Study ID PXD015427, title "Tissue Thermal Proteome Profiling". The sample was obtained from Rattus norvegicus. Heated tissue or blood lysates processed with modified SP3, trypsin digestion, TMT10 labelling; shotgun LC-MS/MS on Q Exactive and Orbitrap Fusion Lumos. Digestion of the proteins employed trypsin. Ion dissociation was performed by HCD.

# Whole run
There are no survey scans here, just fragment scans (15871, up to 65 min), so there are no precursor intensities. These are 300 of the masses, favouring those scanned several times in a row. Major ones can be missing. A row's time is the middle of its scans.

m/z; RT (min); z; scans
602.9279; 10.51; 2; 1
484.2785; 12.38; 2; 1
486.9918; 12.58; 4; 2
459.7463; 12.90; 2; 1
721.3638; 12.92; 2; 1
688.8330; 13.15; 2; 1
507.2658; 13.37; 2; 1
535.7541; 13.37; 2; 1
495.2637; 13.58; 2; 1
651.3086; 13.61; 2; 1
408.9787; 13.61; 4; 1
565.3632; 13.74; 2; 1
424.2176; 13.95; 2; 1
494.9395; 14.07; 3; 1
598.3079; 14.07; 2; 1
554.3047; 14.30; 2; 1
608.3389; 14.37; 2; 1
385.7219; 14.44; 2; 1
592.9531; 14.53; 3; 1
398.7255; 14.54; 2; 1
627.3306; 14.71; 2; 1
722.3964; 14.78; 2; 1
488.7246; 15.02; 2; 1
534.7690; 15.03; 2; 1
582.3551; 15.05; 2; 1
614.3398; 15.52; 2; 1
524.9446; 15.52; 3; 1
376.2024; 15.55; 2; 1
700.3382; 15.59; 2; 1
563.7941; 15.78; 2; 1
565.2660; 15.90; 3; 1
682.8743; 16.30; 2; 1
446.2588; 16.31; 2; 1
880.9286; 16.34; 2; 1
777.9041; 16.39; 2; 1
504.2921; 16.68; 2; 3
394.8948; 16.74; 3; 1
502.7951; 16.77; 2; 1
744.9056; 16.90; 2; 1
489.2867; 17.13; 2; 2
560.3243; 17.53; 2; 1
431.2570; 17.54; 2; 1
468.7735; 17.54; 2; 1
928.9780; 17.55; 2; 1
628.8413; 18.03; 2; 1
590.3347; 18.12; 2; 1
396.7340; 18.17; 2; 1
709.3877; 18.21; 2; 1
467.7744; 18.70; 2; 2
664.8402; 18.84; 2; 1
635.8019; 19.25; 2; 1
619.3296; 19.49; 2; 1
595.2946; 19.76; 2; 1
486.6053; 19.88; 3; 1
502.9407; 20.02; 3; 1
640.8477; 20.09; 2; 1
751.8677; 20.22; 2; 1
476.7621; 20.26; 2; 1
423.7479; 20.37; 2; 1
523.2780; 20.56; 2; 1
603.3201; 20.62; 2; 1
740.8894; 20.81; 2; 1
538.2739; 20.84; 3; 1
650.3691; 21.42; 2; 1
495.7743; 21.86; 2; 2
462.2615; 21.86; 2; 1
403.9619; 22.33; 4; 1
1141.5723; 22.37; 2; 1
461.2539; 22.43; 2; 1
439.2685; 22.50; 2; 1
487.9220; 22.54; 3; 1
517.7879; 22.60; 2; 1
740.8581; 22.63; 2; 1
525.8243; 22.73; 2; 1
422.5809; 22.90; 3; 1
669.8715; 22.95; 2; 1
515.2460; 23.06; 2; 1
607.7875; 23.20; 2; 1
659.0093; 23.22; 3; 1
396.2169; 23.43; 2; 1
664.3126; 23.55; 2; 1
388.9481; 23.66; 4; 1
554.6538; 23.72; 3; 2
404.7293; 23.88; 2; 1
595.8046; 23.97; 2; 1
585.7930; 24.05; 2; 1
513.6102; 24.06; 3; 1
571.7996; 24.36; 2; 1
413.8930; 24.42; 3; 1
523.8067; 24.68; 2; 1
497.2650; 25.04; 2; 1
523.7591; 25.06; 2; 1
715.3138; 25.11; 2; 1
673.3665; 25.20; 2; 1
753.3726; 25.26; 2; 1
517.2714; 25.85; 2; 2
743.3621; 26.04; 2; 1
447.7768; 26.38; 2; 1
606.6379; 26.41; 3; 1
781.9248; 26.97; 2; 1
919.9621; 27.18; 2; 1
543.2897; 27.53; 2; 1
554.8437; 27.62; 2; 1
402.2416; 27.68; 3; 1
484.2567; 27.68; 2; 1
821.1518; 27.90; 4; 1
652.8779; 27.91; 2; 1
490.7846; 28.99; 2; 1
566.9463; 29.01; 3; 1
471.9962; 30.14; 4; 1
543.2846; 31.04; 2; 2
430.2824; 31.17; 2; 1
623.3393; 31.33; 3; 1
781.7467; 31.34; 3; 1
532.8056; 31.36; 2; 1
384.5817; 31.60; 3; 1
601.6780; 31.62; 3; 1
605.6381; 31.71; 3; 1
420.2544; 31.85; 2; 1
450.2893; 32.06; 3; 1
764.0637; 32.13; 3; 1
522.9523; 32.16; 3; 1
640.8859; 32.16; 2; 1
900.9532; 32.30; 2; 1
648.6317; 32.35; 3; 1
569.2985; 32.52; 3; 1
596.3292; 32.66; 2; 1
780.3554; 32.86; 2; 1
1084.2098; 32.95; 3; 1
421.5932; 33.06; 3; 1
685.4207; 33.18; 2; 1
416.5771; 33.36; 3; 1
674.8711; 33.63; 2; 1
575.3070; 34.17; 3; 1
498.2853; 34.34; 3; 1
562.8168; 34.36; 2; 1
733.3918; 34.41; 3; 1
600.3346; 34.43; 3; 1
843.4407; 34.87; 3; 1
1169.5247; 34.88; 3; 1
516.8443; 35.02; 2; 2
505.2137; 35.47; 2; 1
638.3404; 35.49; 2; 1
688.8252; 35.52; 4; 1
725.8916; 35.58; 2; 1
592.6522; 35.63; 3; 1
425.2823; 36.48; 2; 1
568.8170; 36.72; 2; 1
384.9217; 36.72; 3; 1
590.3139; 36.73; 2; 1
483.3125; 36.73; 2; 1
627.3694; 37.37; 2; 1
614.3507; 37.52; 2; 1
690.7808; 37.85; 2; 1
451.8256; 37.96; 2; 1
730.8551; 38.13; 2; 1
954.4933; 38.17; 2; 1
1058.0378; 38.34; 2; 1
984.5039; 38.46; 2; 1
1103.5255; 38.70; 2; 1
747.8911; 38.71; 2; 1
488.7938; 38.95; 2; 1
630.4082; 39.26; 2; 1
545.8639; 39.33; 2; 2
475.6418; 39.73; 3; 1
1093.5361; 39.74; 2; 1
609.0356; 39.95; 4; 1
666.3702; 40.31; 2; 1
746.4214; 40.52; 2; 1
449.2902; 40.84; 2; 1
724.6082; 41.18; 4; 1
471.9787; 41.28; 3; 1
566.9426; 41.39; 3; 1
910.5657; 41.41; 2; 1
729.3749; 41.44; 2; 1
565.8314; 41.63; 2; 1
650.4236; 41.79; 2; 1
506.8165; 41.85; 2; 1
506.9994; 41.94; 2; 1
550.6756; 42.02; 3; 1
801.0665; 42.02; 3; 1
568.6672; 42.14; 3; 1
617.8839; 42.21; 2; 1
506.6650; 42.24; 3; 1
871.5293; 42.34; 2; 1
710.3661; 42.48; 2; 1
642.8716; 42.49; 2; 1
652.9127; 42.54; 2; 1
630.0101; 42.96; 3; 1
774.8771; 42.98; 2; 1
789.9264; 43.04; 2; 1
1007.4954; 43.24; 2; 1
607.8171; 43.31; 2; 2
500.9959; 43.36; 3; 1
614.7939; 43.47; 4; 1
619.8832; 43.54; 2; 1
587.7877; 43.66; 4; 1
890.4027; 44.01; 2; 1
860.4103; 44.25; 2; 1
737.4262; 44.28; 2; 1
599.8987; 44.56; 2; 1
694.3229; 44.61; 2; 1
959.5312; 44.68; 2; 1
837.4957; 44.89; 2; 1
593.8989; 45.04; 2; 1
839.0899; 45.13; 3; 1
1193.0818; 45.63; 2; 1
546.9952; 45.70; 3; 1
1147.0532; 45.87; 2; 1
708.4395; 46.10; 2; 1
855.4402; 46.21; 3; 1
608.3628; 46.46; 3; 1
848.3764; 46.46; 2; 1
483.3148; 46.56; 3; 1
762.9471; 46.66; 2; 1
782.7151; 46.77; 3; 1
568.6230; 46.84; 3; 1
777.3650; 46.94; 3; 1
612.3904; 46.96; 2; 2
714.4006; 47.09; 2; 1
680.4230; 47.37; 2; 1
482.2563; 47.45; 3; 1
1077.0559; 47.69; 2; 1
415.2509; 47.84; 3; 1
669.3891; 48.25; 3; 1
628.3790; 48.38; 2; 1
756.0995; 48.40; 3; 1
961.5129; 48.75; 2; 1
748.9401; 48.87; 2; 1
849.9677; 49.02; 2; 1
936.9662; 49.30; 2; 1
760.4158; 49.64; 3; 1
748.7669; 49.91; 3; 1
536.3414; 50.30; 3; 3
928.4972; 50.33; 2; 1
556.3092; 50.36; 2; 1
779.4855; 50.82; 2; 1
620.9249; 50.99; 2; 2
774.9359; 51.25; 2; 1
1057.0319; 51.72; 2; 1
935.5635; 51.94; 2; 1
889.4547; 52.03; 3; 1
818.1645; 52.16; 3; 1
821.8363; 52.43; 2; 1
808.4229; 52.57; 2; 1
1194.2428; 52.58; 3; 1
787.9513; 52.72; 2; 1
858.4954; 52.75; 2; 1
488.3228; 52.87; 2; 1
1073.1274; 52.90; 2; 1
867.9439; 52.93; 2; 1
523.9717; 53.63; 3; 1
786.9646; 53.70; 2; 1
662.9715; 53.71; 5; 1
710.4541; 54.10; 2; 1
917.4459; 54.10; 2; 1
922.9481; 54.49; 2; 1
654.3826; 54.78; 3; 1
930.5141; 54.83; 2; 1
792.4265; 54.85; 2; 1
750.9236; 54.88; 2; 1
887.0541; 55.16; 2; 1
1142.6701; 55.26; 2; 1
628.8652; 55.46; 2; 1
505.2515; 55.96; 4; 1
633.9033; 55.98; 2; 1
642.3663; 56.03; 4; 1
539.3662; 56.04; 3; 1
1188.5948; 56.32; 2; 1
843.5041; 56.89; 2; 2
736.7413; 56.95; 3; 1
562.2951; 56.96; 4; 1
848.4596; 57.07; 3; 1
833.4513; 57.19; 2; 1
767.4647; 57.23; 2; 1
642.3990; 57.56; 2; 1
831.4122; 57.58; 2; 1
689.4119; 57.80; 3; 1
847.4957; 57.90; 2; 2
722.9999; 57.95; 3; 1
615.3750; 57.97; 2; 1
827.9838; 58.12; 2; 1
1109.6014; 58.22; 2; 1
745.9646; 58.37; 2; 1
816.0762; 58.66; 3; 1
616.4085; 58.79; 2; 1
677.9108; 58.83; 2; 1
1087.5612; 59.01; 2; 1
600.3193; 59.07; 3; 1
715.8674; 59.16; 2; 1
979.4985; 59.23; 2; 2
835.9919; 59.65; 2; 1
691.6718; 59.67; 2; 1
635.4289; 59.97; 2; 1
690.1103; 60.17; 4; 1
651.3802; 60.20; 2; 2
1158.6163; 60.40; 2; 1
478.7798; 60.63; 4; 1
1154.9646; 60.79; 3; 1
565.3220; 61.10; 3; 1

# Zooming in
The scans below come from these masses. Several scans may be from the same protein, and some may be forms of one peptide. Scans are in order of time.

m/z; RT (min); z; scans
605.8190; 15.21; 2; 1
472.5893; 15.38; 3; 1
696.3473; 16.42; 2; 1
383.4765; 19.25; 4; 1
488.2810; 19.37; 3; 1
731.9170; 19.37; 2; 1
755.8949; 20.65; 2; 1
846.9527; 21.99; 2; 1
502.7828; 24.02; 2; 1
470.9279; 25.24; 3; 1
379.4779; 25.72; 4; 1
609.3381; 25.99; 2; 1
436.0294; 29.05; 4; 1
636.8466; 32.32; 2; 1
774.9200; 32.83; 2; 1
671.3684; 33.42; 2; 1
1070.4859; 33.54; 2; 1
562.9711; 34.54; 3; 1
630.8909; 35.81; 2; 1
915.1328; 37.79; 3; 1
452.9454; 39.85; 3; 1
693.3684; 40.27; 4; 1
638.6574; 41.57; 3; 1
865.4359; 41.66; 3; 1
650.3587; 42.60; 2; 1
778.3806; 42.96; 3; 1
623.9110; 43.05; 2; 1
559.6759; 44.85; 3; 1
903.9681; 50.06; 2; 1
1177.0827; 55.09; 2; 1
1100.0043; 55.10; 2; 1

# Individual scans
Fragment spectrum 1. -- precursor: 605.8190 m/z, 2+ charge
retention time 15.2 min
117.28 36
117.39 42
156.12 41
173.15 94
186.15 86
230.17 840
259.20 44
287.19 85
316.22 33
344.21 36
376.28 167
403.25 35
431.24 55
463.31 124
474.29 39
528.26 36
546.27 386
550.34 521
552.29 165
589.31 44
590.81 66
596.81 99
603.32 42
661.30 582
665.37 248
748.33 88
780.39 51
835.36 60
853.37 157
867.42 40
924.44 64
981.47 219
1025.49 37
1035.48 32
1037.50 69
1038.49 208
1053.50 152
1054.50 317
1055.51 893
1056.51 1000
Interpretation: [TMT6plex]-GGSDDSSK[TMT6plex]
Reliability: very high, 99%
Source protein: Poly [ADP-ribose] polymerase 1 (Parp1, P27008)
Fragment matches:
y1	376.28
y2	463.31
y3	550.34
y4	665.37
y5	780.39
y6	867.42
y7	924.44
b1	287.19
b2	344.21
b3	431.24
b4	546.27
b5	661.30
b6	748.33
b7	835.36
b4-H2O	528.26
a1	259.20
a2	316.22
a3	403.25
p-H2O^2	596.81
whole tag	230.17

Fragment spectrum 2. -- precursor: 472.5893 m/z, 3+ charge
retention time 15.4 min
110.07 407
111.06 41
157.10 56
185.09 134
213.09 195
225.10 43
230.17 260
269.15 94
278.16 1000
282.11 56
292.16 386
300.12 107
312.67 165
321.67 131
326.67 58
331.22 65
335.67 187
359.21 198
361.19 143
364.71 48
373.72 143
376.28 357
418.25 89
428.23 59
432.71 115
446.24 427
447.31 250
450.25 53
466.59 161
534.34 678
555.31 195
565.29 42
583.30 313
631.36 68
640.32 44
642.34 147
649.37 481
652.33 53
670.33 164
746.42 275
Interpretation: [TMT6plex]-ESHSPDSAK[TMT6plex]
Reliability: very high, 99%
Source protein: a variant or close relative of Sorbin and SH3 domain-containing protein 2 (Sorbs2, O35413)
Fragment matches:
y1	376.28
y2	447.31
y3	534.34
y4	649.37
y5	746.42
y5^2	373.72
b1	359.21
b2	446.24
b3	583.30
b3^2	292.16
b4	670.33
b4^2	335.67
y4-H2O	631.36
y5-H2O^2	364.71
b2-H2O	428.23
b3-H2O	565.29
b4-H2O	652.33
b4-H2O^2	326.67
b6-H2O^2	432.71
a1	331.22
a2	418.25
a3	555.31
a4	642.34
p-H2O^3	466.59
int SP-CO	157.10
int SP	185.09
int PD	213.09
int SH	225.10
int SPD-H2O	282.11
int SPD	300.12
imm. H	110.07
whole tag	230.17

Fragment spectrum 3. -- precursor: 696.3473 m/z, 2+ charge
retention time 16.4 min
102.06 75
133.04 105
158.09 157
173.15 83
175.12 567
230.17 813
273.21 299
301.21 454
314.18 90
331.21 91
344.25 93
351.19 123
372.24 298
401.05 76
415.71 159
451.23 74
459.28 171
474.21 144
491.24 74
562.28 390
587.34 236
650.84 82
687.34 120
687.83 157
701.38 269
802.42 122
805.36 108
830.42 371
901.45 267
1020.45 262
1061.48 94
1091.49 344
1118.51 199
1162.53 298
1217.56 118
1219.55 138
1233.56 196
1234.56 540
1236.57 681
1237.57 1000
Interpretation: [TMT6plex]-AASQNEAC[Carbamidomethyl]GVR
Reliability: very high, 99%
Source protein: KN motif and ankyrin repeat domains 1 (Kank1, A0A8I6GML0)
Fragment matches:
y1	175.12
y3	331.21
y4	491.24
y5	562.28
y7	805.36
y9	1020.45
y10	1091.49
b1	301.21
b2	372.24
b3	459.28
b4	587.34
b5	701.38
b6	830.42
b7	901.45
b8	1061.48
b9	1118.51
y1-NH3	158.09
y3-NH3	314.18
y4-NH3	474.21
a1	273.21
a2	344.25
a6	802.42
p-H2O^2	687.34
p-NH3^2	687.83
imm. E	102.06
imm. C(cam)	133.04
whole tag	230.17

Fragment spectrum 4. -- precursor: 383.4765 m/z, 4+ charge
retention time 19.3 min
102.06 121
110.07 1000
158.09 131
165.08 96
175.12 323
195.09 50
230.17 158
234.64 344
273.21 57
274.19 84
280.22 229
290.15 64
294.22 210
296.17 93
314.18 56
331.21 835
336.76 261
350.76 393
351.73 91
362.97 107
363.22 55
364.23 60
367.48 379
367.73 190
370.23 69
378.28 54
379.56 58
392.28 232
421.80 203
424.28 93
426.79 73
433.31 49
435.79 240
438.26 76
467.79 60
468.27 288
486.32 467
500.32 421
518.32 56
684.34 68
Interpretation: [TMT6plex]-K[TMT6plex]LM[Oxidation]SEHGVR
Reliability: very high, 99%
Source protein: Succinate--CoA ligase [GDP-forming] subunit beta, mitochondrial (Suclg2, A0A8I6AHY6)
Fragment matches:
y1	175.12
y2	274.19
y3	331.21
y4	468.27
y4^2	234.64
y6	684.34
b1^2	294.22
b2^2	350.76
b3^2	424.28
b4^2	467.79
y1-NH3	158.09
y3-NH3	314.18
y5-H2O^2	290.15
p-CH4SO^4	367.48
int HG	195.09
imm. E	102.06
imm. H	110.07
whole tag	230.17
p-CH4SO^4 M+1	367.73

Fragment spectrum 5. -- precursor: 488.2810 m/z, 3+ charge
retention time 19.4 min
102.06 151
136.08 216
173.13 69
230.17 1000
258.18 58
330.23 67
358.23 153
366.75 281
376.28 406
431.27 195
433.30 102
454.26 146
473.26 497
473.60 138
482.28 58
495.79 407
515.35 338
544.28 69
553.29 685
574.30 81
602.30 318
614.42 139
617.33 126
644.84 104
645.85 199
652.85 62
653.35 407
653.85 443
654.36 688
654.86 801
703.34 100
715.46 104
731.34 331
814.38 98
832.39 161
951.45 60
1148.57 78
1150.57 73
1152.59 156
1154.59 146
Interpretation: [TMT6plex]-QDEETVRK[TMT6plex]
Reliability: very high, 99%
Source protein: Switching B-cell complex subunit SWAP70 (Swap70, D3ZRE7)
Fragment matches:
y1	376.28
y4^2	366.75
y5^2	431.27
y6^2	495.79
b1	358.23
b2	473.26
b3	602.30
b4	731.34
b5	832.39
b7^2	544.28
y2-NH3	515.35
y2-NH3^2	258.18
y3-NH3	614.42
y4-NH3	715.46
b5-H2O	814.38
a1	330.23
a3	574.30
a4	703.34
p-H2O^3	482.28
imm. E	102.06
whole tag	230.17

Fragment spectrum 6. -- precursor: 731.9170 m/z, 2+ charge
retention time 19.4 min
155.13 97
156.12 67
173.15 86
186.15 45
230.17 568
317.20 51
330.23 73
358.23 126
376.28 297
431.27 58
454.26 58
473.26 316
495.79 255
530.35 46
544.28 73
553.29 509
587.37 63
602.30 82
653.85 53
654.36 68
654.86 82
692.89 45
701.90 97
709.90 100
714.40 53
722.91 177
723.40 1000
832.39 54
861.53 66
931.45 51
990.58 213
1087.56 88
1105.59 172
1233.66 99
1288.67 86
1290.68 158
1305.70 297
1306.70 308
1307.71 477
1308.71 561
The same neutral mass as scan 5, at another charge and at about the same time. Recurring here: scan 5's b1, b2, b3, b5, b7^2, y1, y5^2 and y6^2.
Interpretation: [TMT6plex]-QDEETVRK[TMT6plex]
Reliability: very high, 99%
Source protein: Switching B-cell complex subunit SWAP70 (Swap70, D3ZRE7)
Fragment matches:
y1	376.28
y5	861.53
y5^2	431.27
y6	990.58
y6^2	495.79
b1	358.23
b2	473.26
b3	602.30
b5	832.39
b6	931.45
b7	1087.56
b7^2	544.28
a1	330.23
p-H2O^2	722.91
p-NH3^2	723.40
whole tag	230.17

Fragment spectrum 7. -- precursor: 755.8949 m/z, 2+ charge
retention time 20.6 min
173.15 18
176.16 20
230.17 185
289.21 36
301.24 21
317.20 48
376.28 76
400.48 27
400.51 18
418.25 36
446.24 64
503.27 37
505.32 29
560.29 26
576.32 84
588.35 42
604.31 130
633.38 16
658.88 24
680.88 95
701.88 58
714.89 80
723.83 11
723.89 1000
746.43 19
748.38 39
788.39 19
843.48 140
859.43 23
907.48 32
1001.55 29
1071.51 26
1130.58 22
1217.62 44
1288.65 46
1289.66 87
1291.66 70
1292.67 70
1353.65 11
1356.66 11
Interpretation: [TMT6plex]-SEGTPSAM[Oxidation]EK[TMT6plex]
Reliability: very high, 99%
Source protein: AT hook containing transcription factor 1 (Ahctf1, A0A0G2K160)
Fragment matches:
y1	376.28
y2	505.32
y6	907.48
b1	317.20
b2	446.24
b3	503.27
b4	604.31
b6	788.39
b7	859.43
y3-CH4SO	588.35
y5-CH4SO	746.43
y6-CH4SO	843.48
y8-CH4SO	1001.55
y9-CH4SO	1130.58
b9-CH4SO	1071.51
a1	289.21
a2	418.25
a4	576.32
p-CH4SO^2	723.89
whole tag	230.17

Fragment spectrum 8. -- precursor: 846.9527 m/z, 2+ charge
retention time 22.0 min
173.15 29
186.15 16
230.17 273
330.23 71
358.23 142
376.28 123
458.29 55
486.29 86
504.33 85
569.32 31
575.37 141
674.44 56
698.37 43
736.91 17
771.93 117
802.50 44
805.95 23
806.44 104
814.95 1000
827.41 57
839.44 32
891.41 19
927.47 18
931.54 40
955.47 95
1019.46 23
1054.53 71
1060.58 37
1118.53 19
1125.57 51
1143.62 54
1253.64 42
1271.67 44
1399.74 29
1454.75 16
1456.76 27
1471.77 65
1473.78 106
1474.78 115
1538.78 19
Interpretation: [TMT6plex]-QQM[Oxidation]EEQVAQK[TMT6plex]
Reliability: very high, 99%
Source protein: Switching B-cell complex subunit SWAP70 (Swap70, D3ZRE7)
Fragment matches:
y1	376.28
y2	504.33
y3	575.37
y4	674.44
y5	802.50
y6	931.54
y7	1060.58
b1	358.23
b2	486.29
b5	891.41
b6	1019.46
b7	1118.53
y8-CH4SO	1143.62
y9-CH4SO	1271.67
b3-CH4SO	569.32
b4-CH4SO	698.37
b5-CH4SO	827.41
b6-CH4SO	955.47
b7-CH4SO	1054.53
b8-CH4SO	1125.57
b9-CH4SO	1253.64
a1	330.23
a2	458.29
p-CH4SO^2	814.95
whole tag	230.17

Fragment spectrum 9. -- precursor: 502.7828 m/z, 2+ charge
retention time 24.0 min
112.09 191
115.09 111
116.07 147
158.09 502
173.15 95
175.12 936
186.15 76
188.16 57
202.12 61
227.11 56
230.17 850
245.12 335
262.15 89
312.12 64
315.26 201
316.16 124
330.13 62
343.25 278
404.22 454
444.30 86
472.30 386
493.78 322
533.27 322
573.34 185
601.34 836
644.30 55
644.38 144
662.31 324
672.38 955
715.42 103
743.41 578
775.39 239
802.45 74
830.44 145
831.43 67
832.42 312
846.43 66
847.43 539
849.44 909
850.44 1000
Interpretation: [TMT6plex]-LEEAASR
Reliability: very high, 99%
Source protein: Switching B-cell complex subunit SWAP70 (Swap70, D3ZRE7)
Fragment matches:
y1	175.12
y2	262.15
y4	404.22
y5	533.27
y6	662.31
b1	343.25
b2	472.30
b3	601.34
b4	672.38
b5	743.41
b6	830.44
y1-NH3	158.09
y2-NH3	245.12
y3-NH3	316.16
y6-H2O	644.30
a1	315.26
a2	444.30
a3	573.34
a4	644.38
a5	715.42
a6	802.45
p-H2O^2	493.78
int EEA-H2O	312.12
int EEA	330.13
imm. R-NH3	112.09
whole tag	230.17

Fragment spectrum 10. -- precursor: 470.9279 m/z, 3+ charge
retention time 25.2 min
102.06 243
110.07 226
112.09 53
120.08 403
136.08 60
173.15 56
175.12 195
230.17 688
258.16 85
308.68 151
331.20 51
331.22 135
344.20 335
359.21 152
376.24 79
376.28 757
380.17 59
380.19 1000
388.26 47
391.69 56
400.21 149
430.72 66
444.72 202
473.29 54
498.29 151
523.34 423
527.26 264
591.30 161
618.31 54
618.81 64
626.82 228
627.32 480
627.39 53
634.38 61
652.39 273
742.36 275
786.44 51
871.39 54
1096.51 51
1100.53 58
Interpretation: [TMT6plex]-EREDEFK[TMT6plex]
Reliability: very high, 98%
Source protein: Mitochondrial fission regulator 2 (Bclaf1, A0A0G2K1G0)
Fragment matches:
y1	376.28
y2	523.34
y3	652.39
b1	359.21
b2^2	258.16
b4^2	380.19
b5^2	444.72
y3-H2O	634.38
b2-NH3	498.29
b3-NH3	627.32
b4-NH3	742.36
b5-NH3	871.39
a1	331.22
imm. E	102.06
imm. R-NH3	112.09
imm. F	120.08
whole tag	230.17

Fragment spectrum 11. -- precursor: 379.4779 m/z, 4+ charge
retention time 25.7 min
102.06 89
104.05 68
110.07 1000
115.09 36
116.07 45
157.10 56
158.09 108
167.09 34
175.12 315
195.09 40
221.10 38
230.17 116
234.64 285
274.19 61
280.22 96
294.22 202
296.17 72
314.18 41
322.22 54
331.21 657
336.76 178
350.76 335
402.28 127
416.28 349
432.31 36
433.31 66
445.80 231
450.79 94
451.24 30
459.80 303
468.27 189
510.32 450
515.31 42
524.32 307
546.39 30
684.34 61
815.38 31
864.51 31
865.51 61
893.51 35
Against scan 4, this peptide measures about 15.99 Da lighter. The peaks in common include that scan's b1^2, b2^2, y1, y2, y3, y4, y4^2 and y6. Shifted by that mass, divided by the ion's charge: that scan's b3^2 to 416.28, b4^2 to 459.80.
Interpretation: [TMT6plex]-K[TMT6plex]LMSEHGVR
Reliability: very high, 99%
Source protein: Succinate--CoA ligase [GDP-forming] subunit beta, mitochondrial (Suclg2, A0A8I6AHY6)
Fragment matches:
y1	175.12
y2	274.19
y3	331.21
y4	468.27
y4^2	234.64
y6	684.34
y7	815.38
b1^2	294.22
b2^2	350.76
b3^2	416.28
b4^2	459.80
b5^2	524.32
y1-NH3	158.09
y3-NH3	314.18
y4-NH3	451.24
b4-H2O^2	450.79
b5-H2O^2	515.31
int GV	157.10
int HG-CO	167.09
int HG	195.09
imm. E	102.06
imm. M	104.05
imm. H	110.07
whole tag	230.17

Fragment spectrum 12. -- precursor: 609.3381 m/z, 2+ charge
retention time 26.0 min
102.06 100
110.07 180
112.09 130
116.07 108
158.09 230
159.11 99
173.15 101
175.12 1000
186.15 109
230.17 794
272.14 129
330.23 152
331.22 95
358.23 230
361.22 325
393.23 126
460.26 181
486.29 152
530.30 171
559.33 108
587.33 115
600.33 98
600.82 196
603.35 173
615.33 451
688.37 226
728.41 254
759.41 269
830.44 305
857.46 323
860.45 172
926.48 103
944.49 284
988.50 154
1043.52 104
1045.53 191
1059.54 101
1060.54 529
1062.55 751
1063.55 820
Interpretation: [TMT6plex]-QQELESVR
Reliability: very high, 99%
Source protein: Switching B-cell complex subunit SWAP70 (Swap70, D3ZRE7)
Fragment matches:
y1	175.12
y3	361.22
y5	603.35
y7	860.45
b1	358.23
b2	486.29
b3	615.33
b4	728.41
b5	857.46
b6	944.49
y1-NH3	158.09
b6-H2O	926.48
a1	330.23
a3	587.33
p-H2O^2	600.33
p-NH3^2	600.82
imm. E	102.06
imm. R-NH3	112.09
whole tag	230.17

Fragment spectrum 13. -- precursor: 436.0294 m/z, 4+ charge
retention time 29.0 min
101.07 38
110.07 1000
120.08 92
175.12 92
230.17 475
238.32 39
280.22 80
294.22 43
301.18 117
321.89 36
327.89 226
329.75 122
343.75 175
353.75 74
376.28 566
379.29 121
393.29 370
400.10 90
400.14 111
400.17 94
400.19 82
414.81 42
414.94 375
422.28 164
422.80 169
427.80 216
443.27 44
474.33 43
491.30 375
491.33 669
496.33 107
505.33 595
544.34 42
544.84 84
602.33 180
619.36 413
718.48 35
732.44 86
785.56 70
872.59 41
Interpretation: [TMT6plex]-K[TMT6plex]VVSHLQDK[TMT6plex]
Reliability: very high, 99%
Source protein: Retinol dehydrogenase 16 (Rdh16, P50170) (or a close relative)
Fragment matches:
y1	376.28
y2	491.30
y3	619.36
y4	732.44
b1^2	294.22
b2^2	343.75
b3	785.56
b3^2	393.29
b4	872.59
b5^2	505.33
y3-NH3	602.33
y3-H2O^2	301.18
b4-H2O^2	427.80
b5-H2O^2	496.33
imm. Q	101.07
imm. H	110.07
whole tag	230.17

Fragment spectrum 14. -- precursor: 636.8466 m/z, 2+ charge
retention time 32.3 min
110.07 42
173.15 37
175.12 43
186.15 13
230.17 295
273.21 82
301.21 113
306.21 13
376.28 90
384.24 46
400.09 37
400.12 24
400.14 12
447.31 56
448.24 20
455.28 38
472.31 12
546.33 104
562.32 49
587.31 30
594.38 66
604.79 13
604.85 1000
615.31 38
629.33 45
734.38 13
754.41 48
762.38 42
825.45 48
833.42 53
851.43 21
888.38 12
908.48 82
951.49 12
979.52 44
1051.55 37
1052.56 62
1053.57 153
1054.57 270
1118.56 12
Interpretation: [TMT6plex]-AM[Oxidation]AC[Carbamidomethyl]FAK[TMT6plex]
Reliability: very high, 99%
Source protein: Interferon-induced protein with tetratricopeptide repeats 1 (Ifit1, F1LPS6)
Fragment matches:
y1	376.28
y2	447.31
y3	594.38
y4	754.41
y5	825.45
b1	301.21
b2	448.24
y6-CH4SO	908.48
b2-CH4SO	384.24
b3-CH4SO	455.28
b4-CH4SO	615.31
b5-CH4SO	762.38
b6-CH4SO	833.42
a1	273.21
p-CH4SO^2	604.85
whole tag	230.17

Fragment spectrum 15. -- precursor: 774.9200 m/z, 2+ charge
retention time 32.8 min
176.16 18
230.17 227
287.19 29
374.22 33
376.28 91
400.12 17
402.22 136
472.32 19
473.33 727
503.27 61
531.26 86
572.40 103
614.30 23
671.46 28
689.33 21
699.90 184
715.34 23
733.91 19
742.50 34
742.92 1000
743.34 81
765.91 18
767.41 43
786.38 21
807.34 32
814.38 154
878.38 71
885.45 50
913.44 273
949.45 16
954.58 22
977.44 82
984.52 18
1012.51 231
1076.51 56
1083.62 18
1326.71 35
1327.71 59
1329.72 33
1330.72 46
Interpretation: [TMT6plex]-GDEM[Oxidation]EAVVPK[TMT6plex]
Reliability: very high, 99%
Source protein: AT hook containing transcription factor 1 (Ahctf1, A0A0G2K160)
Fragment matches:
y1	376.28
y2	473.33
y3	572.40
y4	671.46
y5	742.50
b1	287.19
b2	402.22
b3	531.26
b5	807.34
b6	878.38
b7	977.44
b8	1076.51
y7-CH4SO	954.58
y8-CH4SO	1083.62
b4-CH4SO	614.30
b5-CH4SO	743.34
b6-CH4SO	814.38
b7-CH4SO	913.44
b8-CH4SO	1012.51
a2	374.22
a3	503.27
a7	949.45
p-CH4SO^2	742.92
p-H2O^2	765.91
whole tag	230.17

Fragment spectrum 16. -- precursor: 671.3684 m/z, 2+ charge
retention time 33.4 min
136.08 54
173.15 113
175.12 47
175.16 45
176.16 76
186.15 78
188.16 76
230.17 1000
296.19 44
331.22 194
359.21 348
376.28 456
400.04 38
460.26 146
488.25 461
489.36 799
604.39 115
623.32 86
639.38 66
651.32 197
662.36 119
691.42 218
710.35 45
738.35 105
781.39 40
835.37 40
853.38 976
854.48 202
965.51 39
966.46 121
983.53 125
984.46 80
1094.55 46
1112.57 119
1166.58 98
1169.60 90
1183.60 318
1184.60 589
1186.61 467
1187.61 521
Interpretation: [TMT6plex]-EEYSDLK[TMT6plex]
Reliability: very high, 99%
Source protein: Attractin (Atrn, Q99J86)
Fragment matches:
y1	376.28
y2	489.36
y3	604.39
y4	691.42
y5	854.48
y6	983.53
b1	359.21
b2	488.25
b3	651.32
b4	738.35
b5	853.38
b6	966.46
y6-H2O	965.51
b5-H2O	835.37
a1	331.22
a2	460.26
a3	623.32
a4	710.35
p-H2O^2	662.36
imm. Y	136.08
whole tag	230.17

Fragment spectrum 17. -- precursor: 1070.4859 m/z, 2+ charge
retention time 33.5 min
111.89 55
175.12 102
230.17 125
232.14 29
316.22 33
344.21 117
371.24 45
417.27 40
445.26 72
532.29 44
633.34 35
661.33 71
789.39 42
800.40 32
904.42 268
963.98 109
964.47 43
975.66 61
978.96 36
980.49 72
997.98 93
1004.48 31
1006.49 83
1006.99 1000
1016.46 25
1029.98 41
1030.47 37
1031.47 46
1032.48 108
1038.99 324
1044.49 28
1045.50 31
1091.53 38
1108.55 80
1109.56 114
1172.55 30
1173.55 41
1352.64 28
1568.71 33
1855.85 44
Interpretation: [TMT6plex]-NTSEQDQPM[Oxidation]GGWEM[Oxidation]IR
Reliability: very high, 99%
Source protein: Lamin-B1 (Lmnb1, P70615)
Fragment matches:
y1	175.12
b1	344.21
b2	445.26
b3	532.29
b4	661.33
b5	789.39
b6	904.42
b7	1032.48
y3-CH4SO	371.24
y7-CH4SO	800.40
y9-CH4SO	1044.49
y10-CH4SO	1172.55
a1	316.22
a2	417.27
a4	633.34
a7	1004.48
whole tag	230.17
y9-CH4SO M+1	1045.50
y10-CH4SO M+1	1173.55

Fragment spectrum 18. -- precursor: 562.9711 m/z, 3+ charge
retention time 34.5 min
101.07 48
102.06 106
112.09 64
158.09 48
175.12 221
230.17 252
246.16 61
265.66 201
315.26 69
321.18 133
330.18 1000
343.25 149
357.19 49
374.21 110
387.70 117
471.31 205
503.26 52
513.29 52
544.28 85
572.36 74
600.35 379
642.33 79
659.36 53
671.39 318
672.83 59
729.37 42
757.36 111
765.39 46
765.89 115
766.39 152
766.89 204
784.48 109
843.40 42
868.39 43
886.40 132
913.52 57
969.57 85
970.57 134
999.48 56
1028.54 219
Interpretation: [TMT6plex]-LQEALEDERQAR
Reliability: very high, 99%
Source protein: Switching B-cell complex subunit SWAP70 (Swap70, D3ZRE7)
Fragment matches:
y1	175.12
y2	246.16
y3	374.21
y4^2	265.66
y5	659.36
y5^2	330.18
y6^2	387.70
y9^2	544.28
y11^2	672.83
b1	343.25
b2	471.31
b3	600.35
b4	671.39
b5	784.48
b6	913.52
b7	1028.54
y1-NH3	158.09
y3-NH3	357.19
y4-NH3	513.29
y5-NH3	642.33
y5-H2O^2	321.18
y6-NH3	757.36
y7-NH3	886.40
y8-NH3	999.48
a1	315.26
a3	572.36
imm. Q	101.07
imm. E	102.06
imm. R-NH3	112.09
whole tag	230.17

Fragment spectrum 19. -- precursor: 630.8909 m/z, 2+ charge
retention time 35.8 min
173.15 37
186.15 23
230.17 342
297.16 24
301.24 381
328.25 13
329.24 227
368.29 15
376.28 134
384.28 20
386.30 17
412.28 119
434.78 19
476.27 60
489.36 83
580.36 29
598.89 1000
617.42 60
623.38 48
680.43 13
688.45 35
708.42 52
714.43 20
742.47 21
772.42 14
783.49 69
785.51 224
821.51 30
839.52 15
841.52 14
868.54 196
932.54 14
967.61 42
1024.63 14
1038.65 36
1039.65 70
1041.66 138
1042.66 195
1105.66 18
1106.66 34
Interpretation: [TMT6plex]-VM[Oxidation]PAQLK[TMT6plex]
Reliability: very high, 99%
Source protein: 26S proteasome non-ATPase regulatory subunit 1 (Psmd1, O88761)
Fragment matches:
y1	376.28
y2	489.36
y3	617.42
y4	688.45
y5	785.51
y6	932.54
b1	329.24
b2	476.27
b5	772.42
y6-CH4SO	868.54
b2-CH4SO	412.28
b4-CH4SO	580.36
b5-CH4SO	708.42
b6-CH4SO	821.51
a1	301.24
p-CH4SO^2	598.89
int PAQ	297.16
whole tag	230.17

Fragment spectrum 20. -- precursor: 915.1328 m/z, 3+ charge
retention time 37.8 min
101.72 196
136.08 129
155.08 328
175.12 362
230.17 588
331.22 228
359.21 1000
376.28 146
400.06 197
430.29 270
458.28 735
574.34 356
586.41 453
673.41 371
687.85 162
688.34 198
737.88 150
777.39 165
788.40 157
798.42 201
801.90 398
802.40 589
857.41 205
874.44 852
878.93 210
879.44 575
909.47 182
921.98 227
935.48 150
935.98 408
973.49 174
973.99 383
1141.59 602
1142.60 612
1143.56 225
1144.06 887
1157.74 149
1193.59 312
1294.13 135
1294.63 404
Interpretation: [TMT6plex]-EVPGADRYQEVEPGIPGSAATSQR
Reliability: high, 90%
Source protein: Splicing regulator ARVCF (Arvcf, B4F7F3)
Fragment matches:
y1	175.12
y8	777.39
y9	874.44
y12	1141.59
y18^2	973.49
y22^2	1143.56
b1	359.21
b2	458.28
b6	798.42
b10^2	687.85
b12^2	801.90
b14^2	878.93
b15^2	935.48
y9-NH3	857.41
a1	331.22
a2	430.29
int PG	155.08
imm. Y	136.08
whole tag	230.17
b10^2 M+1	688.34
b12^2 M+1	802.40
y18^2 M+1	973.99
y12 M+1	1142.60

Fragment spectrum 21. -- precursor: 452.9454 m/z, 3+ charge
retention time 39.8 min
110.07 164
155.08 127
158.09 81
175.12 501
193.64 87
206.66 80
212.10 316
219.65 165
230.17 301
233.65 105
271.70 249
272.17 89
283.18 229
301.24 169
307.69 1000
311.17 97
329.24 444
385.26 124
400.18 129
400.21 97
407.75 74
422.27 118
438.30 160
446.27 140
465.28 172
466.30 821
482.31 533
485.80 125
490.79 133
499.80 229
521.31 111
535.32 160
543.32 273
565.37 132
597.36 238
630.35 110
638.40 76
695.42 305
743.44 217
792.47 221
Interpretation: [TMT6plex]-RIDISPSALR
Reliability: very high, 99%
Source protein: Mitochondrial fission regulator 2 (Bclaf1, A0A0G2K1G0)
Fragment matches:
y1	175.12
y4	446.27
y5	543.32
y5^2	272.17
y6	630.35
y7	743.44
b1^2	193.64
b3^2	307.69
b5^2	407.75
b7^2	499.80
b8^2	535.32
y1-NH3	158.09
b3-NH3	597.36
b7-H2O^2	490.79
whole tag	230.17

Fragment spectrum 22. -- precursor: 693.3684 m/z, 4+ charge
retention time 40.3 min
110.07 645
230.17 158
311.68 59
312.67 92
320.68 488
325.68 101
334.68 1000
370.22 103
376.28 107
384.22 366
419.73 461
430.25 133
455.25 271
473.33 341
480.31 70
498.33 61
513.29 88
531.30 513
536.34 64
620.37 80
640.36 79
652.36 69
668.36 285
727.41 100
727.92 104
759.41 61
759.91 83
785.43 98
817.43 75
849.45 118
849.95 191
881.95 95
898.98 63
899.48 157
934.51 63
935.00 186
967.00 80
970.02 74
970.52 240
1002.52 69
Interpretation: [TMT6plex]-EATHVAAVEDVDEDRAVM[Oxidation]IPK[TMT6plex] selected as M+1
Reliability: very high, 99%
Source protein: AT hook containing transcription factor 1 (Ahctf1, A0A0G2K160)
Fragment matches:
y1	376.28
y2	473.33
y9^2	652.36
y11^2	759.41
b2	430.25
b3	531.30
b4	668.36
b4^2	334.68
b5^2	384.22
b6^2	419.73
b7^2	455.25
y9-CH4SO^2	620.37
y11-CH4SO^2	727.41
b3-H2O	513.29
b4-H2O^2	325.68
a4	640.36
imm. H	110.07
whole tag	230.17
y11-CH4SO^2 M+1	727.92
y11^2 M+1	759.91

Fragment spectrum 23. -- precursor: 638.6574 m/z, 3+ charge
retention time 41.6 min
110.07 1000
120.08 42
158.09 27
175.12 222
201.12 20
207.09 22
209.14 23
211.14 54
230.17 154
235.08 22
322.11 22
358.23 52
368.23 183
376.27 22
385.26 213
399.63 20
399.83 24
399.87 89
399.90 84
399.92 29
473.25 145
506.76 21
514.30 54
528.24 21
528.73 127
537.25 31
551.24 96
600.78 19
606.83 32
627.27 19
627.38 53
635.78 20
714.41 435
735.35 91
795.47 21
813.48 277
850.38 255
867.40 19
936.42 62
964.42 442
Interpretation: [TMT6plex]-QDFDDNHVSLEPLR
Reliability: very high, 99%
Source protein: Interferon-induced protein with tetratricopeptide repeats 1 (Ifit1, F1LPS6)
Fragment matches:
y1	175.12
y3	385.26
y4	514.30
y5	627.38
y6	714.41
y7	813.48
b1	358.23
b2	473.25
b4	735.35
b5	850.38
b6	964.42
b7^2	551.24
b8^2	600.78
y1-NH3	158.09
y3-NH3	368.23
y7-H2O	795.47
b9-NH3^2	635.78
a6	936.42
int SL	201.12
int PL	211.14
imm. H	110.07
imm. F	120.08
whole tag	230.17

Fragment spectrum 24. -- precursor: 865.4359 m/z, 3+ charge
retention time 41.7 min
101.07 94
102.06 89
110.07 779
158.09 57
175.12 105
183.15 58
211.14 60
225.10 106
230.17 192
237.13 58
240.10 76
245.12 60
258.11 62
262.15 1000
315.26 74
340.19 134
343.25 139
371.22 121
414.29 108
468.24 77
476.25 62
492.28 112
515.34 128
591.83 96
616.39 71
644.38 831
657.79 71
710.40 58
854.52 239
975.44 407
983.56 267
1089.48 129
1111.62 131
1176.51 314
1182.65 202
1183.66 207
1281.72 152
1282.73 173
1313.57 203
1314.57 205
Interpretation: [TMT6plex]-LATEPLEQAVHSNPSGEEVDSR
Reliability: very high, 99%
Source protein: Cysteine--tRNA ligase, cytoplasmic (Cars, B2RYA5)
Fragment matches:
y1	175.12
y2	262.15
y4	476.25
y9	975.44
y10	1089.48
y11	1176.51
y12	1313.57
b1	343.25
b2	414.29
b3	515.34
b4	644.38
b6	854.52
b7	983.56
b8	1111.62
b9	1182.65
b10	1281.72
y1-NH3	158.09
y2-NH3	245.12
a1	315.26
a4	616.39
int PL-CO	183.15
int PL	211.14
int HS	225.10
int VH	237.13
int EQ-H2O	240.10
int EQ	258.11
int EPL	340.19
int PLEQ	468.24
imm. Q	101.07
imm. E	102.06
imm. H	110.07
whole tag	230.17
b9 M+1	1183.66
b10 M+1	1282.73
y12 M+1	1314.57

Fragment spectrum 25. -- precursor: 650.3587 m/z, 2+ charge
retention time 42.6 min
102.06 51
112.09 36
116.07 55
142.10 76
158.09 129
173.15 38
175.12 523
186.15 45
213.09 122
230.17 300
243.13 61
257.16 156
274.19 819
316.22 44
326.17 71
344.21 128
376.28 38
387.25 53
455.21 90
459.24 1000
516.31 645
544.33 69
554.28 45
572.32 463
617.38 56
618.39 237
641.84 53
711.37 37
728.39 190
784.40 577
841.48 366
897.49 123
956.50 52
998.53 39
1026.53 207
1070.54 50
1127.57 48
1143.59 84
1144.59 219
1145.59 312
Interpretation: [TMT6plex]-NDIPDLEVR
Reliability: very high, 99%
Source protein: Interferon-induced protein with tetratricopeptide repeats 1 (Ifit1, F1LPS6)
Fragment matches:
y1	175.12
y2	274.19
y4	516.31
y6	728.39
y7	841.48
y8	956.50
b1	344.21
b2	459.24
b3	572.32
b5	784.40
b6	897.49
b7	1026.53
y1-NH3	158.09
y2-NH3	257.16
y6-NH3	711.37
a1	316.22
a3	544.33
a7	998.53
p-NH3^2	641.84
int PD	213.09
int LE	243.13
int DIP	326.17
int PDLE	455.21
int PDLEV	554.28
imm. E	102.06
imm. R-NH3	112.09
whole tag	230.17

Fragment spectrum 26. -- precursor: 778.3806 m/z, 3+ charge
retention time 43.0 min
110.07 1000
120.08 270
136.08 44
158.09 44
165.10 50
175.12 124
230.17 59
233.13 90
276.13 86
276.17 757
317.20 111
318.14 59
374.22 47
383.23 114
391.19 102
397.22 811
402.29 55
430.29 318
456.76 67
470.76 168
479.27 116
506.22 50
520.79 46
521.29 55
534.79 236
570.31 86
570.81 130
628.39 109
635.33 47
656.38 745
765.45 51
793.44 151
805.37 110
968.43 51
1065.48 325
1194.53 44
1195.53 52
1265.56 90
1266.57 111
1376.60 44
Interpretation: [TMT6plex]-SLPEHFQAEPYGLEDDTR
Reliability: very high, 99%
Source protein: Splicing regulator ARVCF (Arvcf, B4F7F3)
Fragment matches:
y1	175.12
y2	276.17
y3	391.19
y4	506.22
y7	805.37
y8	968.43
y9	1065.48
y10	1194.53
y11	1265.56
b1	317.20
b2	430.29
b4	656.38
b5	793.44
b5^2	397.22
b6^2	470.76
b7^2	534.79
b8^2	570.31
y1-NH3	158.09
y12-NH3	1376.60
a2	402.29
a4	628.39
a5	765.45
int FQ	276.13
int PYG	318.14
imm. H	110.07
imm. F	120.08
imm. Y	136.08
whole tag	230.17
y10 M+1	1195.53
y11 M+1	1266.57

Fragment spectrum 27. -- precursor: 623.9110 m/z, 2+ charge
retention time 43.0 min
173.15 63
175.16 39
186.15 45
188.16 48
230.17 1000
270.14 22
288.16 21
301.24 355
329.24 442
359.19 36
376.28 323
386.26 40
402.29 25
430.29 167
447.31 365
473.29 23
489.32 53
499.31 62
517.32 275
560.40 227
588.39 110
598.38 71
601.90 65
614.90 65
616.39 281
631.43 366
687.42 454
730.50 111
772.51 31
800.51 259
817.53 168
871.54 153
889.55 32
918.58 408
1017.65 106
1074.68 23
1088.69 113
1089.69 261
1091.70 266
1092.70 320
Interpretation: [TMT6plex]-VTSVALAK[TMT6plex]
Reliability: very high, 99%
Source protein: Putative phospholipase B-like 2 (Plbd2, Q4QQW8)
Fragment matches:
y1	376.28
y2	447.31
y3	560.40
y4	631.43
y5	730.50
y6	817.53
y7	918.58
b1	329.24
b2	430.29
b3	517.32
b4	616.39
b5	687.42
b6	800.51
b7	871.54
b3-H2O	499.31
b4-H2O	598.38
a1	301.24
a2	402.29
a3	489.32
a4	588.39
a6	772.51
p-H2O^2	614.90
int TSV-H2O	270.14
int TSV	288.16
int TSVA	359.19
whole tag	230.17

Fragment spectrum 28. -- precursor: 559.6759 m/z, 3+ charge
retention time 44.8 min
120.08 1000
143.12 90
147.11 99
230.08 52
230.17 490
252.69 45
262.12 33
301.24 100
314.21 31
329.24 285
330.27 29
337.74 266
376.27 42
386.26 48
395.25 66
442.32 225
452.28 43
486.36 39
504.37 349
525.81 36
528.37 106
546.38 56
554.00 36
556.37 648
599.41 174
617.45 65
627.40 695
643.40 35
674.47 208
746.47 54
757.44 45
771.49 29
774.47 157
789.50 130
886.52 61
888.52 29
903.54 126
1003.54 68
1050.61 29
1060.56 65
Interpretation: [TMT6plex]-LVNIFSGMPLK[TMT6plex]
Reliability: moderate, 80%
Next best: none of these (very low, 20%)
Source protein: Exostosin-like 2 (Extl2, F7F8T0), if the peptide is right
Fragment matches:
y1	376.27
y5	774.47
b2	442.32
b3	556.37
b6	903.54
y5-NH3	757.44
b6-NH3	886.52
a3	528.37
p-NH3^3	554.00
imm. F	120.08
whole tag	230.17

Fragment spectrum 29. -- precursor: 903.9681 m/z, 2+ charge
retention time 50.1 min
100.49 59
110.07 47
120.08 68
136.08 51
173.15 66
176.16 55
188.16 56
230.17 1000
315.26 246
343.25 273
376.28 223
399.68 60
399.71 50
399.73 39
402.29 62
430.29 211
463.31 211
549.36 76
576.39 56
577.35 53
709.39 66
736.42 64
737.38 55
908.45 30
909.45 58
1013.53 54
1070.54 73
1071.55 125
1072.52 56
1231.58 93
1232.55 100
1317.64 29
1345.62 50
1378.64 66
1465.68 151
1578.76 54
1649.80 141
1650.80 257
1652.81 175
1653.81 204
Interpretation: [TMT6plex]-LSFC[Carbamidomethyl]GGGYC[Carbamidomethyl]ISK[TMT6plex]
Reliability: very high, 99%
Source protein: Retinol dehydrogenase 16 (Rdh16, P50170)
Fragment matches:
y1	376.28
y2	463.31
y3	576.39
y4	736.42
y7	1013.53
y8	1070.54
b1	343.25
b2	430.29
b3	577.35
b4	737.38
b7	908.45
a1	315.26
a2	402.29
a3	549.36
a4	709.39
imm. F	120.08
imm. Y	136.08
whole tag	230.17

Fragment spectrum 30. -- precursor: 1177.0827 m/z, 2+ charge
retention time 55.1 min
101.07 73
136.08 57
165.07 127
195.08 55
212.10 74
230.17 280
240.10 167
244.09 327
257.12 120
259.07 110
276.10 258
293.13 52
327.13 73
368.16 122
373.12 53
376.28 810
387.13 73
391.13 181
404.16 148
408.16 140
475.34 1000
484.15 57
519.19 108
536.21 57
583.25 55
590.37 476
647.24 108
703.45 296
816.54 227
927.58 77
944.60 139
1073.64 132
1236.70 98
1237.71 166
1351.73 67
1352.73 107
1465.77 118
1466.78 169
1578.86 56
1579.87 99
Interpretation: DQM[Oxidation]QQQLNDYEQLLDVK[TMT6plex]
Reliability: very high, 99%
Source protein: Lamin-B1 (Lmnb1, P70615)
Fragment matches:
y1	376.28
y2	475.34
y3	590.37
y4	703.45
y5	816.54
y6	944.60
y7	1073.64
y8	1236.70
y9	1351.73
y10	1465.77
y11	1578.86
b2	244.09
b3	391.13
b4	519.19
b5	647.24
y6-NH3	927.58
b3-CH4SO	327.13
b3-H2O	373.12
b5-CH4SO	583.25
int QQ	257.12
int QM[Oxidation]	276.10
int QM[Oxidation]Q	404.16
imm. Q	101.07
imm. Y	136.08
whole tag	230.17
y9 M+1	1352.73
y10 M+1	1466.78
y11 M+1	1579.87

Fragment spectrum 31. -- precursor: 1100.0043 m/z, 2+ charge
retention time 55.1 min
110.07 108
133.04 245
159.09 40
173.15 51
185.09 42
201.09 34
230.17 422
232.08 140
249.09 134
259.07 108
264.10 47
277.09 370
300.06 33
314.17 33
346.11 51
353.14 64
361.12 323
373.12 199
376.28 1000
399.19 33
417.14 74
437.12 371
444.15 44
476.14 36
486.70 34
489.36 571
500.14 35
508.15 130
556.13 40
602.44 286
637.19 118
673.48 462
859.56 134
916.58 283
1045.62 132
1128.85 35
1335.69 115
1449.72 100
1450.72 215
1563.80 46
Interpretation: M[Oxidation]EC[Carbamidomethyl]AEIDC[Carbamidomethyl]EEGWALLK[TMT6plex]
Reliability: very high, 99%
Source protein: Interferon-induced protein with tetratricopeptide repeats 1 (Ifit1, F1LPS6)
Fragment matches:
y1	376.28
y2	489.36
y3	602.44
y4	673.48
y5	859.56
y6	916.58
y7	1045.62
y10	1449.72
b2	277.09
b3	437.12
b4	508.15
b5	637.19
b2-H2O	259.07
b3-CH4SO	373.12
b4-CH4SO	444.15
a2	249.09
int AE	201.09
int C[Carbamidomethyl]A	232.08
int AEI	314.17
int EC[Carbamidomethyl]A	361.12
int C[Carbamidomethyl]EEG	476.14
imm. C(cam)	133.04
imm. W	159.09
whole tag	230.17

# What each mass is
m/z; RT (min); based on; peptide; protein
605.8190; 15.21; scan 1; [TMT6plex]-GGSDDSSK[TMT6plex]; Parp1
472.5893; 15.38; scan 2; [TMT6plex]-ESHSPDSAK[TMT6plex]; a variant or close relative of Sorbs2
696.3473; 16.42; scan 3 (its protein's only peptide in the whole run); [TMT6plex]-AASQNEAC[Carbamidomethyl]GVR; Kank1 (rests on one peptide)
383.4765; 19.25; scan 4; [TMT6plex]-K[TMT6plex]LM[Oxidation]SEHGVR; Suclg2
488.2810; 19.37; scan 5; [TMT6plex]-QDEETVRK[TMT6plex]; Swap70
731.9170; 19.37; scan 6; [TMT6plex]-QDEETVRK[TMT6plex]; Swap70
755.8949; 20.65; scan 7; [TMT6plex]-SEGTPSAM[Oxidation]EK[TMT6plex]; Ahctf1
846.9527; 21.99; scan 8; [TMT6plex]-QQM[Oxidation]EEQVAQK[TMT6plex]; Swap70
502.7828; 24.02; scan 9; [TMT6plex]-LEEAASR; Swap70
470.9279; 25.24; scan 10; [TMT6plex]-EREDEFK[TMT6plex]; Bclaf1
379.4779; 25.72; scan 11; [TMT6plex]-K[TMT6plex]LMSEHGVR; Suclg2
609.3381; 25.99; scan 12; [TMT6plex]-QQELESVR; Swap70
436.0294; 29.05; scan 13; [TMT6plex]-K[TMT6plex]VVSHLQDK[TMT6plex]; Rdh16 (or a close relative)
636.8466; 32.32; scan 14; [TMT6plex]-AM[Oxidation]AC[Carbamidomethyl]FAK[TMT6plex]; Ifit1
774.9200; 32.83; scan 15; [TMT6plex]-GDEM[Oxidation]EAVVPK[TMT6plex]; Ahctf1
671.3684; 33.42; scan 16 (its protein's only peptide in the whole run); [TMT6plex]-EEYSDLK[TMT6plex]; Atrn (rests on one peptide)
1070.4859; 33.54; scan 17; [TMT6plex]-NTSEQDQPM[Oxidation]GGWEM[Oxidation]IR; Lmnb1
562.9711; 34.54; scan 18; [TMT6plex]-LQEALEDERQAR; Swap70
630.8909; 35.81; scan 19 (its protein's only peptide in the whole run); [TMT6plex]-VM[Oxidation]PAQLK[TMT6plex]; Psmd1 (rests on one peptide)
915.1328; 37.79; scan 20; [TMT6plex]-EVPGADRYQEVEPGIPGSAATSQR; Arvcf
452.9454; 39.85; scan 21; [TMT6plex]-RIDISPSALR; Bclaf1
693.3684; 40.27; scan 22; [TMT6plex]-EATHVAAVEDVDEDRAVM[Oxidation]IPK[TMT6plex] selected as M+1; Ahctf1
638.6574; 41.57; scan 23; [TMT6plex]-QDFDDNHVSLEPLR; Ifit1
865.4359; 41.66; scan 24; [TMT6plex]-LATEPLEQAVHSNPSGEEVDSR; Cars
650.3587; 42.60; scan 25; [TMT6plex]-NDIPDLEVR; Ifit1
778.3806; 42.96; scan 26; [TMT6plex]-SLPEHFQAEPYGLEDDTR; Arvcf
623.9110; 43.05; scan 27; [TMT6plex]-VTSVALAK[TMT6plex]; Plbd2
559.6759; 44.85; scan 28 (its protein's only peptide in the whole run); [TMT6plex]-LVNIFSGMPLK[TMT6plex] (uncertain); Extl2, if the peptide is right (rests on one peptide)
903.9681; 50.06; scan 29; [TMT6plex]-LSFC[Carbamidomethyl]GGGYC[Carbamidomethyl]ISK[TMT6plex]; Rdh16
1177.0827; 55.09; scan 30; DQM[Oxidation]QQQLNDYEQLLDVK[TMT6plex]; Lmnb1
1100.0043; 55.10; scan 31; M[Oxidation]EC[Carbamidomethyl]AEIDC[Carbamidomethyl]EEGWALLK[TMT6plex]; Ifit1

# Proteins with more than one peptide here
- Scans 5, 6, 8, 9, 12 and 18: 5 peptides of Switching B-cell complex subunit SWAP70 (Swap70, D3ZRE7). These scans cover residues 388-395, 398-404, 435-444 and 465-484 of its 621 residues.
- Scans 7, 15 and 22: 3 peptides of AT hook containing transcription factor 1 (Ahctf1, A0A0G2K160). These scans cover residues 1447-1456, 1560-1569 and 1751-1771 of its 2312 residues.
- Scans 10 and 21: 2 peptides of Mitochondrial fission regulator 2 (Bclaf1, A0A0G2K1G0). These scans cover residues 659-668 and 778-784 of its 926 residues.
- Scans 13 and 29: 2 peptides of Retinol dehydrogenase 16 (Rdh16, P50170). These scans cover residues 22-30 and 169-180 of its 317 residues. 1 of the peptides could also come from a close relative.
- Scans 14, 23, 25 and 31: 4 peptides of Interferon-induced protein with tetratricopeptide repeats 1 (Ifit1, F1LPS6). These scans cover residues 55-63, 158-173, 182-188 and 210-223 of its 488 residues.
- Scans 17 and 30: 2 peptides of Lamin-B1 (Lmnb1, P70615). These scans cover residues 351-367 and 458-473 of its 587 residues.
- Scans 20 and 26: 2 peptides of Splicing regulator ARVCF (Arvcf, B4F7F3). These scans cover residues 250-267 and 586-609 of its 973 residues.